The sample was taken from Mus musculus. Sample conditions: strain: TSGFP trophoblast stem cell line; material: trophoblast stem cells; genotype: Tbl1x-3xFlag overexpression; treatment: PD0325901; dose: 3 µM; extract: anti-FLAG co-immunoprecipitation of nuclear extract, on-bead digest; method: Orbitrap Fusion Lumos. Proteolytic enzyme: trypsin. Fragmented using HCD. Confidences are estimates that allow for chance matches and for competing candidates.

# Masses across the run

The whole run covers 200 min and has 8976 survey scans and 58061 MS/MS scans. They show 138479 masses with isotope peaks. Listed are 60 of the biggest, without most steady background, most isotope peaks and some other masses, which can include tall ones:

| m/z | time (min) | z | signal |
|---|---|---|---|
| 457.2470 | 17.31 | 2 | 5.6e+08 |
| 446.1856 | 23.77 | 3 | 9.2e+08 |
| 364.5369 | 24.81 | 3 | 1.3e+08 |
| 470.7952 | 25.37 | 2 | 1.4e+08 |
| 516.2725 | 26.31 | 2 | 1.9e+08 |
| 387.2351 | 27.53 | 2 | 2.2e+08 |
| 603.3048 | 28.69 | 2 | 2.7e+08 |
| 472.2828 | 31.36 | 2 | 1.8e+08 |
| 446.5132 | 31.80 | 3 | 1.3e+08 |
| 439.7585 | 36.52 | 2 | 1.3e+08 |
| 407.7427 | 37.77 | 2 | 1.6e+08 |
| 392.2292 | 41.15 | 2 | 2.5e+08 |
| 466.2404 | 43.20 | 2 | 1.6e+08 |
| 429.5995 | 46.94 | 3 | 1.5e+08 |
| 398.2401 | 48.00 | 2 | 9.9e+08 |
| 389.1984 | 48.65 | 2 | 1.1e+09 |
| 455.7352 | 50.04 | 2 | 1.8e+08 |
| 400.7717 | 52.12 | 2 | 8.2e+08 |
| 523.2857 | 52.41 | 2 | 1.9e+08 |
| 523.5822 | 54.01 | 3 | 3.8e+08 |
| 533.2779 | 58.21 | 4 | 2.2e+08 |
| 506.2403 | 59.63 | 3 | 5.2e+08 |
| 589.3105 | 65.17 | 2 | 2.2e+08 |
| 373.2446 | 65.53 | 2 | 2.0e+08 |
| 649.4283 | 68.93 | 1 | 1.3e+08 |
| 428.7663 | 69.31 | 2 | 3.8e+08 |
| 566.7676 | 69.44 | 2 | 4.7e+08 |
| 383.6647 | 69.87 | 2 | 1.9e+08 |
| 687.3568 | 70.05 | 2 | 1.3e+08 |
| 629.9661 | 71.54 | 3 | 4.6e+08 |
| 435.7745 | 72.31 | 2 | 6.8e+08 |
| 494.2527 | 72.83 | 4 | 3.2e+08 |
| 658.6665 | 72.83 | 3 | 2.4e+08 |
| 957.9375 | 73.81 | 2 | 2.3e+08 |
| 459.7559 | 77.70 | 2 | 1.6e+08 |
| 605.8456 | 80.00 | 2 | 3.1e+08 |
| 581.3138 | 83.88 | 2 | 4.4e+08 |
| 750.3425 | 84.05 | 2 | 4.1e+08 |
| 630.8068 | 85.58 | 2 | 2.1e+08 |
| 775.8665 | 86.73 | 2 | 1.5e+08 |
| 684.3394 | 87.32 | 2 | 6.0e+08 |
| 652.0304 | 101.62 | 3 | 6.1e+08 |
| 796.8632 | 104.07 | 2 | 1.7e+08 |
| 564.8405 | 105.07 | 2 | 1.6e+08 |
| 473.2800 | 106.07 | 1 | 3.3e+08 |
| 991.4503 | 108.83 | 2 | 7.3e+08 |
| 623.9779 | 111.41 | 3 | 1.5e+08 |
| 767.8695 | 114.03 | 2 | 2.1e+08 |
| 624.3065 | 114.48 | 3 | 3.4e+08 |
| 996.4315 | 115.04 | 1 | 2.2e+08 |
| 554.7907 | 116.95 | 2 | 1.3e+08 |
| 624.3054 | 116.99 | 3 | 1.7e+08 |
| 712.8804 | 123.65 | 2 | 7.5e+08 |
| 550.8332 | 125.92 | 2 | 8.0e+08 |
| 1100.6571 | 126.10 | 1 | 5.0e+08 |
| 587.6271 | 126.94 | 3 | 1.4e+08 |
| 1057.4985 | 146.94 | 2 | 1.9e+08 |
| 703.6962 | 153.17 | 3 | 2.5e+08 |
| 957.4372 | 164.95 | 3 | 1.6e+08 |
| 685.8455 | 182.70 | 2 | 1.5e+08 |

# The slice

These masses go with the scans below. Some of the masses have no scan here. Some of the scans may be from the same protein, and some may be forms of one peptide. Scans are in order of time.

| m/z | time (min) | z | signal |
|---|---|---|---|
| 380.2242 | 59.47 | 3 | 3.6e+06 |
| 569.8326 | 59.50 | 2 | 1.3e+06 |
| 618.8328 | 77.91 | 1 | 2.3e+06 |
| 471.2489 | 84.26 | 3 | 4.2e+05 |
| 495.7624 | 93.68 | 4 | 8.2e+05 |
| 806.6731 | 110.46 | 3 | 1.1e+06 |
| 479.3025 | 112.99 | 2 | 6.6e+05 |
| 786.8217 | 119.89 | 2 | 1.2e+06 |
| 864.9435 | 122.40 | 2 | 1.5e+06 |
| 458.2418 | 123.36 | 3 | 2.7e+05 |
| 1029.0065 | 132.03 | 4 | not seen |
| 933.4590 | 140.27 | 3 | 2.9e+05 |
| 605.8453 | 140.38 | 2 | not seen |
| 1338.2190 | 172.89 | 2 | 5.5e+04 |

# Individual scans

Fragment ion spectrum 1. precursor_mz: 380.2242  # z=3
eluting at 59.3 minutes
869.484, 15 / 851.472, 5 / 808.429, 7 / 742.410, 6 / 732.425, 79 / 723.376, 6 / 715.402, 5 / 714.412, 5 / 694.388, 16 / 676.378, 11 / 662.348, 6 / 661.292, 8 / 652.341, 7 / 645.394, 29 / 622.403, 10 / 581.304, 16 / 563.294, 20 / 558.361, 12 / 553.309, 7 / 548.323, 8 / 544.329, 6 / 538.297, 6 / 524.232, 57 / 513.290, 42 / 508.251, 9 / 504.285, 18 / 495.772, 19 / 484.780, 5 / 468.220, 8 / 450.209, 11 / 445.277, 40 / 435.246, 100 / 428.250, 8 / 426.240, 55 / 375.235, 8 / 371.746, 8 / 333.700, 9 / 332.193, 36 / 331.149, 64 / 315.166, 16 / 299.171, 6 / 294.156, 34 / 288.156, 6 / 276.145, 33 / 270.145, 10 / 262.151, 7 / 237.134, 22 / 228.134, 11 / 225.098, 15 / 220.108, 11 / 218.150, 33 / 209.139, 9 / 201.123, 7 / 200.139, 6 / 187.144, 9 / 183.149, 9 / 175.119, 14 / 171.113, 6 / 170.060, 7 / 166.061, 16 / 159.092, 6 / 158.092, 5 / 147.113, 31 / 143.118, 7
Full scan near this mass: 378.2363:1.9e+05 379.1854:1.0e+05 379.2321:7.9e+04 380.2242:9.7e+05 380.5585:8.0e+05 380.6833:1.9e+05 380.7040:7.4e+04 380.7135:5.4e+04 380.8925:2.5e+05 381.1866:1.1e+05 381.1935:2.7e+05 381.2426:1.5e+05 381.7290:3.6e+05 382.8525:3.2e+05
Assignments: {"147.113": "y1", "218.150": "y2", "332.193": "y3", "445.277": "y4", "558.361": "y5", "645.394": "y6", "732.425": "y7", "869.484": "y8", "435.246": "y8^2+", "484.780": "y9^2+", "513.290": "y10^2+", "171.113": "b2", "581.304": "b6", "694.388": "b7", "200.139": "y2-18", "201.123": "y2-17", "315.166": "y3-17", "428.250": "y4-17", "714.412": "y7-18", "715.402": "y7-17", "851.472": "y8-18", "426.240": "y8-18^2+", "504.285": "y10-18^2+", "563.294": "b6-18", "676.378": "b7-18", "143.118": "a2", "553.309": "a6", "209.139": "int. VH-28", "225.098": "int. HS", "228.134": "int. LN", "237.134": "int. VH", "270.145": "int. SSI-18", "288.156": "int. SSI", "294.156": "int. GVH", "299.171": "int. LNA"}
Assignment: LGVHSSILNAK, very high, 99%
From: MORC family CW-type zinc finger protein 3 (Morc3, F7BJB9)

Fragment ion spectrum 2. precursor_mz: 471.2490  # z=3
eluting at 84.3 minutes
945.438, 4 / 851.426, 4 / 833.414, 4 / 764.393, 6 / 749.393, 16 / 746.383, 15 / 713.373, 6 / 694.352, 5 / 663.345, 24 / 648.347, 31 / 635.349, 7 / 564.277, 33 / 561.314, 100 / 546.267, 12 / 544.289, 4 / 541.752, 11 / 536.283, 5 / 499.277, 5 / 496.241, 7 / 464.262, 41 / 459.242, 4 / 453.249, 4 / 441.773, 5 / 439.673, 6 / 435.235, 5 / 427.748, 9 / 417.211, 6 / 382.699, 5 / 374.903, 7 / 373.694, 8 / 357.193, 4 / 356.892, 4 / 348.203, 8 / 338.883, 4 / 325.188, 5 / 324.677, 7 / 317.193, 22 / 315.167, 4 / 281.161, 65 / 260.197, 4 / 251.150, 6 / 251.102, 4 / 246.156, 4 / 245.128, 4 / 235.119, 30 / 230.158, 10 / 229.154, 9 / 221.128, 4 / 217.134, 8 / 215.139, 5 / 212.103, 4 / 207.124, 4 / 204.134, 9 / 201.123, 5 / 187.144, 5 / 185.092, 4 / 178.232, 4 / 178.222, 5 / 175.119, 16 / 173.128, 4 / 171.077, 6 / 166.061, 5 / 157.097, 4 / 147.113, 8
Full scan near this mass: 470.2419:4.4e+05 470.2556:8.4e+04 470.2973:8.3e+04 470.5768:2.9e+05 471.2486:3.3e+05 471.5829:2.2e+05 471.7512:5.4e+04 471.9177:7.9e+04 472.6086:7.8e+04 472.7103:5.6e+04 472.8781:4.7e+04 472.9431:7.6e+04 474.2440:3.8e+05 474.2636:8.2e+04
Assignments: {"175.119": "y1", "246.156": "y2", "317.193": "y3", "464.262": "y4", "561.314": "y5", "281.161": "y5^2+", "648.347": "y6", "324.677": "y6^2+", "749.393": "y7", "235.119": "b2", "348.203": "b3", "435.235": "b4", "564.277": "b5", "663.345": "b6", "764.393": "b7", "382.699": "b7^2+", "851.426": "b8", "544.289": "y5-17", "546.267": "b5-18", "746.383": "b7-18", "373.694": "b7-18^2+", "833.414": "b8-18", "417.211": "b8-18^2+", "207.124": "a2", "536.283": "a5", "635.349": "a6", "157.097": "int. SP-28", "173.128": "int. LS-28", "185.092": "int. SP", "201.123": "int. LS", "217.134": "int. PF-28", "245.128": "int. PF", "251.150": "int. HL"}
Assignment: PHLSEVTSPFAAR, very high, 99%
From: MORC family CW-type zinc finger protein 3 (Morc3, F7BJB9)

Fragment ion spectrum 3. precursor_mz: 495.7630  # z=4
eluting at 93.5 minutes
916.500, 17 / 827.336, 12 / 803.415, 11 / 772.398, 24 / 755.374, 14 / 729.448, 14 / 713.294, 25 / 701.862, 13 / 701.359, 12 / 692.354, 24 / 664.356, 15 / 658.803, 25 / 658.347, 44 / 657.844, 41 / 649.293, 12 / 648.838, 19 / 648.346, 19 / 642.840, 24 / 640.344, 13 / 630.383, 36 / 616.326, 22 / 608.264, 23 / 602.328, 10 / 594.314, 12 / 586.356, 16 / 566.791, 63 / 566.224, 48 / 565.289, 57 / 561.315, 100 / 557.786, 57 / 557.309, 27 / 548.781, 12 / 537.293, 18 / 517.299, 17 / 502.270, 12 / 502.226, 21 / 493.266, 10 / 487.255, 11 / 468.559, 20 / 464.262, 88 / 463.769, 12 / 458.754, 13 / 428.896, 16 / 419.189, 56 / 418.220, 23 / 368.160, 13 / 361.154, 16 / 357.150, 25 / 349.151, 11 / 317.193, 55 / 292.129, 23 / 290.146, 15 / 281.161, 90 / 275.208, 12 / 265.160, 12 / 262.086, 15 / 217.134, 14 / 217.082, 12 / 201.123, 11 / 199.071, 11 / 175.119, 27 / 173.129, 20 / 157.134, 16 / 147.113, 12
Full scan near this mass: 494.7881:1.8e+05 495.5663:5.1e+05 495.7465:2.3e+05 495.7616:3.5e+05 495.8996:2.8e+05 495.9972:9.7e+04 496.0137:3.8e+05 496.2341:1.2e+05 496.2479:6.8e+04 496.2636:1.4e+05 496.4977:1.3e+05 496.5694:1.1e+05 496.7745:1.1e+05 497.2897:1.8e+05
Relative to scan 2, the neutral mass is about 568.30 Da heavier. Shared peaks include that scan's y1, y3, y4, y5, y5^2+ and y6. Shifted by that mass: scan 2's b2 to 803.415 (b7 here), b3 to 916.500 (b8 here).
Assignments: {"175.119": "y1", "317.193": "y3", "464.262": "y4", "561.315": "y5", "281.161": "y5^2+", "648.346": "y6", "657.844": "y12^2+", "217.082": "b2", "803.415": "b7", "916.500": "b8", "458.754": "b8^2+", "502.270": "b9^2+", "566.791": "b10^2+", "616.326": "b11^2+", "648.838": "y12-18^2+", "199.071": "b2-18", "493.266": "b9-18^2+", "557.786": "b10-18^2+", "701.359": "b13-18^2+", "173.129": "int. LS-28", "201.123": "int. LS", "658.347": "y12^2+ isotope", "701.862": "b13-18^2+ isotope"}
Assignment: ESVPRPHLSEVTSPFAAR, very high, 99%
From: MORC family CW-type zinc finger protein 3 (Morc3, F7BJB9)
Likely also present: KEWLTNFM[Oxidation]EDR, charge 3, m/z 495.57; its peaks: y2 290.146, y3 419.189, b4 557.309, y4 566.224, y5 713.294, b6 772.398, y6 827.336

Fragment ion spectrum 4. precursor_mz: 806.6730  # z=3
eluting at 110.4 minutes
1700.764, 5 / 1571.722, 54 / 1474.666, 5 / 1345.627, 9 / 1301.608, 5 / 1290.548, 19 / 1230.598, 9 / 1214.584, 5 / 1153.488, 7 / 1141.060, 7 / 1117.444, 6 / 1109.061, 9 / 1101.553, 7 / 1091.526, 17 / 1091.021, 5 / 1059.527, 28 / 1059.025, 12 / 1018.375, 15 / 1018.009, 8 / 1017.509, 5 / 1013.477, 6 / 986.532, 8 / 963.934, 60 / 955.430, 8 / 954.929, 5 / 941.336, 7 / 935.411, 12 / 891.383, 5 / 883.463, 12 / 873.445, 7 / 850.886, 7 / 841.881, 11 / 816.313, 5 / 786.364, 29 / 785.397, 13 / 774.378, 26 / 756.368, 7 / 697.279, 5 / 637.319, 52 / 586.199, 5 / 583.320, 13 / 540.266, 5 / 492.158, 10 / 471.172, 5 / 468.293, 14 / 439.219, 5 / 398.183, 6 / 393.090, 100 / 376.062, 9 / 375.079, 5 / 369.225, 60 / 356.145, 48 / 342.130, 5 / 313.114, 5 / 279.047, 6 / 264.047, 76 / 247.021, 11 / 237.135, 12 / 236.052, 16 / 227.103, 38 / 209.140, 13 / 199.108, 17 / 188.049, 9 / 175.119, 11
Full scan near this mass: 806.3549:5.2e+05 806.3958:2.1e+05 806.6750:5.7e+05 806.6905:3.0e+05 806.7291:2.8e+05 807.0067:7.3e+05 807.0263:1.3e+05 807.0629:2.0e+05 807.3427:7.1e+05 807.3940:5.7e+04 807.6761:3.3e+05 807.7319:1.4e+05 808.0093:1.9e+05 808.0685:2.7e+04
Assignments: {"439.219": "y3", "540.266": "y4", "637.319": "y5", "774.378": "y6", "873.445": "y7", "986.532": "y8", "1101.553": "y9", "1230.598": "y10", "1345.627": "y11", "1474.666": "y12", "1571.722": "y13", "786.364": "y13^2+", "1700.764": "y14", "850.886": "y14^2+", "963.934": "y16^2+", "1013.477": "y17^2+", "264.047": "b2", "393.090": "b3", "492.158": "b4", "756.368": "y6-18", "841.881": "y14-18^2+", "954.929": "y16-18^2+", "247.021": "b2-17", "375.079": "b3-18", "376.062": "b3-17", "236.052": "a2", "199.108": "int. PT", "209.140": "int. VH-28", "227.103": "int. PE", "237.135": "int. VH", "279.047": "int. C[Methylthio]E", "342.130": "int. PED", "356.145": "int. PEE", "471.172": "int. EPED", "586.199": "int. PEDED", "955.430": "y16-18^2+ isotope"}
Assignment: NC[Methylthio]EVPEEPEDEDLVHPTYEK, very high, 99%
From: MORC family CW-type zinc finger protein 3 (Morc3, F7BJB9)
Likely also present: NPWSDSESDVSSNESNVDVPPR, charge 3, m/z 806.35; its peaks: y1 175.119, y3 369.225, b3 398.183, y4 468.293, y5 583.320, b7 816.313, y8 883.463, b9 1018.375, b10 1117.444

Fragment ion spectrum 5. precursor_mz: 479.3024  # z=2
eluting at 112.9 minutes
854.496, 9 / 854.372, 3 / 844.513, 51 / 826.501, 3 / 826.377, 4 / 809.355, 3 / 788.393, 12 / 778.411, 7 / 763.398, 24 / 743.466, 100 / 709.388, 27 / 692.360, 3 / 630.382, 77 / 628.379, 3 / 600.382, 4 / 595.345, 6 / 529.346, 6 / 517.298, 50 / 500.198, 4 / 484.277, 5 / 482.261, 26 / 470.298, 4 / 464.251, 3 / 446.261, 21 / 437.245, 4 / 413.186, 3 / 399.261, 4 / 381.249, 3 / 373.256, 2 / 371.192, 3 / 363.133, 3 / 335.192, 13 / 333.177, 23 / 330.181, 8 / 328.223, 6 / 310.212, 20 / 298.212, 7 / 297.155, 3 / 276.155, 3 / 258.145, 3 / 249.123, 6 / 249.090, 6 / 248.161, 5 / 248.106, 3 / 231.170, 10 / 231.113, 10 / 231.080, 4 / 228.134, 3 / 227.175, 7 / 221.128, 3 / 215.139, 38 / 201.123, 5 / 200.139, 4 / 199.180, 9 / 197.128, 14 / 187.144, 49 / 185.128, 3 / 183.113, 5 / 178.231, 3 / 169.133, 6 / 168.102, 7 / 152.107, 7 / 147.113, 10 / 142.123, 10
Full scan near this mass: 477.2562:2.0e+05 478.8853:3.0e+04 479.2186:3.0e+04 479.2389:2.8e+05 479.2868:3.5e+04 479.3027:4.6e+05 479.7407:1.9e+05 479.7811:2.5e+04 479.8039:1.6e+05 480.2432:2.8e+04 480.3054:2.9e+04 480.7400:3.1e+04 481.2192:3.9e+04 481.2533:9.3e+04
Assignments: {"147.113": "y1", "276.155": "y2", "333.177": "y3", "446.261": "y4", "517.298": "y5", "630.382": "y6", "743.466": "y7", "844.513": "y8", "215.139": "b2", "328.223": "b3", "258.145": "y2-18", "826.501": "y8-18", "197.128": "b2-18", "310.212": "b3-18", "187.144": "a2", "470.298": "precursor-18^2+", "185.128": "int. LA", "199.180": "int. IL-28", "227.175": "int. IL", "298.212": "int. ILA", "371.192": "int. ALGE", "399.261": "int. TILA"}
Assignment: LTILALGEK, very high, 99%
From: MORC family CW-type zinc finger protein 3 (Morc3, F7BJB9)

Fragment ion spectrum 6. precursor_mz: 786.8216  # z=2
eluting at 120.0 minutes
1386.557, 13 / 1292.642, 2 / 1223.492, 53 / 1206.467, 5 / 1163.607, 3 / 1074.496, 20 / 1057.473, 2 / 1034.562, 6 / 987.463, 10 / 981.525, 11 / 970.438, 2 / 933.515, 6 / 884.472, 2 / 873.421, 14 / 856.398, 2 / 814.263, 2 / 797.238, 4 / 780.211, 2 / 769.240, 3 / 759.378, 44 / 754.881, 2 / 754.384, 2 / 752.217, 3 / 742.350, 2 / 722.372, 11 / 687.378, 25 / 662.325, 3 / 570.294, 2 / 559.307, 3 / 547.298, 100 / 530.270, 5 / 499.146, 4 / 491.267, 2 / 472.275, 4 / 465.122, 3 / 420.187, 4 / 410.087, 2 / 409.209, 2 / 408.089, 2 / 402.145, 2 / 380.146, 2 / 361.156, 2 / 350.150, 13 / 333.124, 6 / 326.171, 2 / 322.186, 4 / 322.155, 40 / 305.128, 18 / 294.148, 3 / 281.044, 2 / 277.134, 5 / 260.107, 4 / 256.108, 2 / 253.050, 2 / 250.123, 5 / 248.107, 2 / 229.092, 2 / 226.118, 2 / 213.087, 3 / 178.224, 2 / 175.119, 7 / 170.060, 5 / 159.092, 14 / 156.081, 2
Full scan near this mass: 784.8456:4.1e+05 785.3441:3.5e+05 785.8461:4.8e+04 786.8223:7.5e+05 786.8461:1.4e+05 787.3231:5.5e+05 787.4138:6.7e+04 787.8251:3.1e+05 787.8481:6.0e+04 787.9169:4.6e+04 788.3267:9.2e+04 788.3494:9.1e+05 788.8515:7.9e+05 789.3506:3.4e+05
Assignments: {"175.119": "y1", "322.186": "y2", "547.298": "y4", "662.325": "y5", "759.378": "y6", "873.421": "y7", "987.463": "y8", "1074.496": "y9", "1223.492": "y10", "1386.557": "y11", "350.150": "b2", "499.146": "b3", "814.263": "b6", "530.270": "y4-17", "742.350": "y6-17", "856.398": "y7-17", "970.438": "y8-17", "1057.473": "y9-17", "1206.467": "y10-17", "797.238": "b6-17", "322.155": "a2", "213.087": "int. PD", "226.118": "int. PQ", "229.092": "int. NN", "465.122": "int. C[Methylthio]SNN", "159.092": "Imm-W"}
Assignment: WYC[Methylthio]SNNPDPQFR, very high, 99%
From: MORC family CW-type zinc finger protein 3 (Morc3, F7BJB9)

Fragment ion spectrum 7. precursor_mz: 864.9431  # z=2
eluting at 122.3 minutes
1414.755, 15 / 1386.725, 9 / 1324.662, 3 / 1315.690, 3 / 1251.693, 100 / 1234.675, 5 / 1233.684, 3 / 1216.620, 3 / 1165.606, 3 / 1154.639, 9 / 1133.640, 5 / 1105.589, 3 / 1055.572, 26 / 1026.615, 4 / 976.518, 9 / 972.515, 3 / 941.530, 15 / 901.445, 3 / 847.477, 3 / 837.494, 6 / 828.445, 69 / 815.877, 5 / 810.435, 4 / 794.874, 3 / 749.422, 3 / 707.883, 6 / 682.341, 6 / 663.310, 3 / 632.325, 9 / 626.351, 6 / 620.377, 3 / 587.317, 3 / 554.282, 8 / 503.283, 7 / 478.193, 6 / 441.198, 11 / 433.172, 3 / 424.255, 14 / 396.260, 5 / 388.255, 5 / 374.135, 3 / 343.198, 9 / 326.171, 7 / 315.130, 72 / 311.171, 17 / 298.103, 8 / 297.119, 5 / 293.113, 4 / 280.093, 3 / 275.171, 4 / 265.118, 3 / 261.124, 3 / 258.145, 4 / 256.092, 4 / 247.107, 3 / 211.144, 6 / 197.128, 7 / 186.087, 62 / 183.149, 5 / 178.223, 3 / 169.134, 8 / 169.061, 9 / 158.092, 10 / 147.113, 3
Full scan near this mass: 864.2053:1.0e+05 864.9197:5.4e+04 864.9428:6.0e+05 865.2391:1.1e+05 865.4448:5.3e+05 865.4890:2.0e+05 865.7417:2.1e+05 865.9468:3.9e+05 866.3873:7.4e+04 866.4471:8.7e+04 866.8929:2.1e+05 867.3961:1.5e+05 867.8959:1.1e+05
Assignments: {"147.113": "y1", "275.171": "y2", "388.255": "y3", "503.283": "y4", "632.325": "y5", "828.445": "y7", "941.530": "y8", "1055.572": "y9", "1154.639": "y10", "1251.693": "y11", "626.351": "y11^2+", "1414.755": "y12", "707.883": "y12^2+", "186.087": "b2", "315.130": "b3", "478.193": "b4", "901.445": "b8", "258.145": "y2-17", "810.435": "y7-18", "1233.684": "y11-18", "1234.675": "y11-17", "169.061": "b2-17", "297.119": "b3-18", "298.103": "b3-17", "158.092": "a2", "169.134": "int. PV-28", "183.149": "int. LP-28", "197.128": "int. PV", "211.144": "int. LP", "261.124": "int. YP", "265.118": "int. EY-28", "293.113": "int. EY", "311.171": "int. PVN", "326.171": "int. PVE", "424.255": "int. PVNL", "441.198": "int. PVED", "554.282": "int. PVEDI", "620.377": "int. PVNLPV", "682.341": "int. PVEDIQ"}
Assignment: NAEYPVNLPVEDIQK, very high, 99%
From: MORC family CW-type zinc finger protein 3 (Morc3, F7BJB9)

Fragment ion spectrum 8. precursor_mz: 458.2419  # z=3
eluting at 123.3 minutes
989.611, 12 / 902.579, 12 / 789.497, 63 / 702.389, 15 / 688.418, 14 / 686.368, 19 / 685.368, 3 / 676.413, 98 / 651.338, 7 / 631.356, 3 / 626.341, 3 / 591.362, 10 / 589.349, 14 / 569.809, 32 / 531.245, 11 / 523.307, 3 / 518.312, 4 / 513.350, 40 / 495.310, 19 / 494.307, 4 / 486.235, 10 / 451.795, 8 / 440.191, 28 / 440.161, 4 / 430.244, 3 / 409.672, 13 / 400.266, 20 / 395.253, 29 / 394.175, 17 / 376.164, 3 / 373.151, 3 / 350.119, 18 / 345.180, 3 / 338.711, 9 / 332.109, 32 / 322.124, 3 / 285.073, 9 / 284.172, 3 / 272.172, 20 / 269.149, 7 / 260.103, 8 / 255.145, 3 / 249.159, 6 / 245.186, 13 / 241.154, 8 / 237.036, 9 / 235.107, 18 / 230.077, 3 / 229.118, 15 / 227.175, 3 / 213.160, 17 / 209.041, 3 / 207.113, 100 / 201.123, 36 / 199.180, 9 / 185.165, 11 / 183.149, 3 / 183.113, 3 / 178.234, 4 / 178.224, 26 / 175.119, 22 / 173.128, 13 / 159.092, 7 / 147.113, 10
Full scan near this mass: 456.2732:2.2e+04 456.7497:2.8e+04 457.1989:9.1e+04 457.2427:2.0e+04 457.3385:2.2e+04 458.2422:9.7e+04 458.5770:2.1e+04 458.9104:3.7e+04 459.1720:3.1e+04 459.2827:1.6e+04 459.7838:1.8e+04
Assignments: {"175.119": "y1", "272.172": "y2", "400.266": "y3", "513.350": "y4", "676.413": "y5", "338.711": "y5^2+", "789.497": "y6", "395.253": "y6^2+", "902.579": "y7", "451.795": "y7^2+", "989.611": "y8", "495.310": "y8^2+", "569.809": "y9^2+", "651.338": "y10^2+", "235.107": "b2", "255.145": "y2-17", "207.113": "a2", "173.128": "int. SI-28", "183.113": "int. SI-18", "199.180": "int. IL-28", "201.123": "int. SI", "209.041": "int. C[Methylthio]S-28", "227.175": "int. IL", "237.036": "int. C[Methylthio]S", "332.109": "int. C[Methylthio]SI-18", "350.119": "int. C[Methylthio]SI"}
Assignment: AYC[Methylthio]SILYLKPR, very high, 99%
From: MORC family CW-type zinc finger protein 3 (Morc3, F7BJB9)

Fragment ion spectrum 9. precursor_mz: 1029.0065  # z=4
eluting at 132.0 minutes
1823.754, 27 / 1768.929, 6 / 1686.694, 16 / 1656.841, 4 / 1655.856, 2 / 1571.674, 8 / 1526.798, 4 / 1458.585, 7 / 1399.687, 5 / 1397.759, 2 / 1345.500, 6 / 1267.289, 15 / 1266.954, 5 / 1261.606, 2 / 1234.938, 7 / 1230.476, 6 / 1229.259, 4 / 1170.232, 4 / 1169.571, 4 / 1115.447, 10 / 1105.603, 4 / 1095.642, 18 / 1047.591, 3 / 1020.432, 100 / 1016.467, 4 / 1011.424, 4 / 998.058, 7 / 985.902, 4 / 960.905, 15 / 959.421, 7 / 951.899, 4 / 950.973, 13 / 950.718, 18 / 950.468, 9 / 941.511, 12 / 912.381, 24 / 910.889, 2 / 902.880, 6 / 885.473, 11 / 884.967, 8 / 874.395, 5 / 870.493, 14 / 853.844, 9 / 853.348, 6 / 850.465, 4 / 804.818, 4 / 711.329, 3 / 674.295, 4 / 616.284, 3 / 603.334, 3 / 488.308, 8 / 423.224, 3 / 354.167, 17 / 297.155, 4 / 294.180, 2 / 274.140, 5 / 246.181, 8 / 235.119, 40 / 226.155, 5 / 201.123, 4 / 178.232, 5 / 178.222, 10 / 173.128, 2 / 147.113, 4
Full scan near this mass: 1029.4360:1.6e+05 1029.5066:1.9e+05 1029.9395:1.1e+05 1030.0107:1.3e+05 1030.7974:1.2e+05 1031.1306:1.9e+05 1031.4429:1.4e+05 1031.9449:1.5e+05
Assignments: {"147.113": "y1", "246.181": "y2", "488.308": "y4", "603.334": "y5", "870.493": "y8", "1095.642": "y10", "1397.759": "y13", "1526.798": "y14", "1655.856": "y15", "1768.929": "y16", "884.967": "y16^2+", "941.511": "y17^2+", "998.058": "y18^2+", "1047.591": "y19^2+", "1266.954": "y34^3+", "950.468": "y34^4+", "201.123": "b2", "297.155": "b3-18", "173.128": "a2", "885.473": "y16^2+ isotope", "950.718": "y34^4+ isotope", "950.973": "y34^4+ 2nd isotope", "1267.289": "y34^3+ isotope"}
Assignment: LSNPPVENSSYKNDDDEDVIILEENSTPKPAVDLEVK, high, 90%
From: MORC family CW-type zinc finger protein 3 (Morc3, F7BJB9)

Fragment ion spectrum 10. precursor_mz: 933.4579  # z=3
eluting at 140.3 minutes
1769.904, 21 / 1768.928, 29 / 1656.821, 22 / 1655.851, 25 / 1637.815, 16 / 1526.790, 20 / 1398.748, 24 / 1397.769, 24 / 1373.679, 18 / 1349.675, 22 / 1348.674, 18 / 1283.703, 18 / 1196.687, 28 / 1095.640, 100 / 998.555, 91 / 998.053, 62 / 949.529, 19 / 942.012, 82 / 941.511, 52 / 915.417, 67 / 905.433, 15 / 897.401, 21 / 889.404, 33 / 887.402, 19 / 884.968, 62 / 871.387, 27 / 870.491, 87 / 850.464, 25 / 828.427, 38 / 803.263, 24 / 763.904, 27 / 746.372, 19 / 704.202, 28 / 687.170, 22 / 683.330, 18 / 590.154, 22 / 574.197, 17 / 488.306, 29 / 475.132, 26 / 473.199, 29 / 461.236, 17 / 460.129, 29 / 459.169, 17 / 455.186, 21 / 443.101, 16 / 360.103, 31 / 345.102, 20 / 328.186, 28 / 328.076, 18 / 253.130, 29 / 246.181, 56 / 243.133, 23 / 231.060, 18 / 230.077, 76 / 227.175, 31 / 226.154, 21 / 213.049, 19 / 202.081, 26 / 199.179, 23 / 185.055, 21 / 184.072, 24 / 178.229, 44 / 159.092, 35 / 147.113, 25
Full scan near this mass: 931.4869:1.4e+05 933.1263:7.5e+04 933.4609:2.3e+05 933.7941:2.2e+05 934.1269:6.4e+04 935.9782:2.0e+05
Assignments: {"147.113": "y1", "246.181": "y2", "488.306": "y4", "870.491": "y8", "1095.640": "y10", "1196.687": "y11", "1397.769": "y13", "1526.790": "y14", "763.904": "y14^2+", "1655.851": "y15", "828.427": "y15^2+", "1768.928": "y16", "884.968": "y16^2+", "941.511": "y17^2+", "998.053": "y18^2+", "230.077": "b2", "345.102": "b3", "460.129": "b4", "704.202": "b6", "803.263": "b7", "213.049": "b2-17", "328.076": "b3-17", "443.101": "b4-17", "687.170": "b6-17", "202.081": "a2", "199.179": "int. II-28", "226.154": "int. PK", "227.175": "int. II", "231.060": "int. DD", "243.133": "int. LE", "328.186": "int. DVI", "360.103": "int. DDE", "459.169": "int. DEDV", "475.132": "int. DDDE", "942.012": "y17^2+ isotope", "998.555": "y18^2+ isotope"}
Assignment: NDDDEDVIILEENSTPKPAVDLEVK as its M+1 isotope, very high, 99%
From: MORC family CW-type zinc finger protein 3 (Morc3, F7BJB9)

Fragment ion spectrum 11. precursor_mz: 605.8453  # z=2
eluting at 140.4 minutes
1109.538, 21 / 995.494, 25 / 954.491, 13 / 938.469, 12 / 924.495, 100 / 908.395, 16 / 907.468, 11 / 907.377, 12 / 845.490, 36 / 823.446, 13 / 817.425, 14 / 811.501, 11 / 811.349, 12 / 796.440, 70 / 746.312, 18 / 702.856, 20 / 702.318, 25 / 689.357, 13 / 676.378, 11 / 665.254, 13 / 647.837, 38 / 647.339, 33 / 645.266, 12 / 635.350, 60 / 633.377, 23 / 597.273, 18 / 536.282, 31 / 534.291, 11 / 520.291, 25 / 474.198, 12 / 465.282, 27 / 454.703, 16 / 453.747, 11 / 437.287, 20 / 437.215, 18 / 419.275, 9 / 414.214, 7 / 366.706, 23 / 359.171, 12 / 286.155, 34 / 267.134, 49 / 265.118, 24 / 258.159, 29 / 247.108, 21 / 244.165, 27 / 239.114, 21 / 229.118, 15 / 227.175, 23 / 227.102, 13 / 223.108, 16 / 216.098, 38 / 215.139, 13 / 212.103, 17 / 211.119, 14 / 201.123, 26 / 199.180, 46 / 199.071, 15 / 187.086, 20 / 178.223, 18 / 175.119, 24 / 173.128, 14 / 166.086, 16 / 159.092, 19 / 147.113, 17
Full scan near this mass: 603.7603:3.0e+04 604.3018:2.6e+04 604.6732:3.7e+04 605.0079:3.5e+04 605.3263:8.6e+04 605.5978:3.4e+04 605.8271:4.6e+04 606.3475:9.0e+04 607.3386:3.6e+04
Assignments: {"166.086": "y1", "267.134": "y2", "437.215": "b4", "536.282": "b5", "635.350": "b6", "366.706": "b7^2+", "845.490": "b8"}
Assignment: AEHVVVPIVTF, very high, 99%
From: MORC family CW-type zinc finger protein 3 (Morc3, F7BJB9)

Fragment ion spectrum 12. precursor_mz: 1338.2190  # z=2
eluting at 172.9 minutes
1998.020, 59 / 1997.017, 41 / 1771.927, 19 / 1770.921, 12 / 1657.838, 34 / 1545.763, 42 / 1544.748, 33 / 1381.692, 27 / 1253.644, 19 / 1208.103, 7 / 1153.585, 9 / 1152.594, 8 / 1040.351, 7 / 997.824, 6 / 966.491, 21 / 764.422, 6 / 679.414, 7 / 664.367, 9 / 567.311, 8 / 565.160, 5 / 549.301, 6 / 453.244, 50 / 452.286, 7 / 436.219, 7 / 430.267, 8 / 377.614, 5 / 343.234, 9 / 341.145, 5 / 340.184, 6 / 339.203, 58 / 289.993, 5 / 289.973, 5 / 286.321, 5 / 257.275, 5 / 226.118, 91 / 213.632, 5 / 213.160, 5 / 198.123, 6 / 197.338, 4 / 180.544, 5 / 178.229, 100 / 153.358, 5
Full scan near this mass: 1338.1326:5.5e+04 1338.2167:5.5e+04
Assignments: {"343.234": "y3", "430.267": "y4", "664.367": "y6", "966.491": "y9", "1152.594": "y11", "1253.644": "y12", "1381.692": "y13", "1544.748": "y14", "1657.838": "y15", "1770.921": "y16", "1997.017": "y18", "452.286": "b4", "679.414": "b6", "339.203": "int. LPQ", "340.184": "int. PEL", "341.145": "int. NPE", "453.244": "int. PQIN", "1545.763": "y14 isotope", "1771.927": "y16 isotope", "1998.020": "y18 isotope"}
Assignment: ILPQINPELLYQTSVSSQSFSPVK, very high, 99%
From: MORC family CW-type zinc finger protein 3 (Morc3, F7BJB9)

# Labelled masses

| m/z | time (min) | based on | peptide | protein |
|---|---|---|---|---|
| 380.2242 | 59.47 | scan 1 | LGVHSSILNAK | Morc3 |
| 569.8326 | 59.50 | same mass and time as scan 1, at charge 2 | LGVHSSILNAK | Morc3 |
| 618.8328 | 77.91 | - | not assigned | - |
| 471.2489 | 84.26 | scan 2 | PHLSEVTSPFAAR | Morc3 |
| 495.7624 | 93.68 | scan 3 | ESVPRPHLSEVTSPFAAR | Morc3 |
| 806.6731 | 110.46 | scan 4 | NC[Methylthio]EVPEEPEDEDLVHPTYEK | Morc3 |
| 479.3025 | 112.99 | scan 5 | LTILALGEK | Morc3 |
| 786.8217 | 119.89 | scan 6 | WYC[Methylthio]SNNPDPQFR | Morc3 |
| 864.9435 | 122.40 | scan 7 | NAEYPVNLPVEDIQK | Morc3 |
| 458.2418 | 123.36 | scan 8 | AYC[Methylthio]SILYLKPR | Morc3 |
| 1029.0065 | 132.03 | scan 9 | LSNPPVENSSYKNDDDEDVIILEENSTPKPAVDLEVK | Morc3 |
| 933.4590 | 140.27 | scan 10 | NDDDEDVIILEENSTPKPAVDLEVK as its M+1 isotope | Morc3 |
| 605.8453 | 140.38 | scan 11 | AEHVVVPIVTF | Morc3 |
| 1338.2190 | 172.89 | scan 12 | ILPQINPELLYQTSVSSQSFSPVK | Morc3 |

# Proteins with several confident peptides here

- Scans 1, 2, 3, 4, 5, 6, 7, 8, 9, 10, 11 and 12: 12 peptides of MORC family CW-type zinc finger protein 3 (Morc3, F7BJB9). These scans cover residues 140-150, 253-263, 369-377, 390-404, 433-464, 485-526, 548-558 and 562-598 of its 942 residues.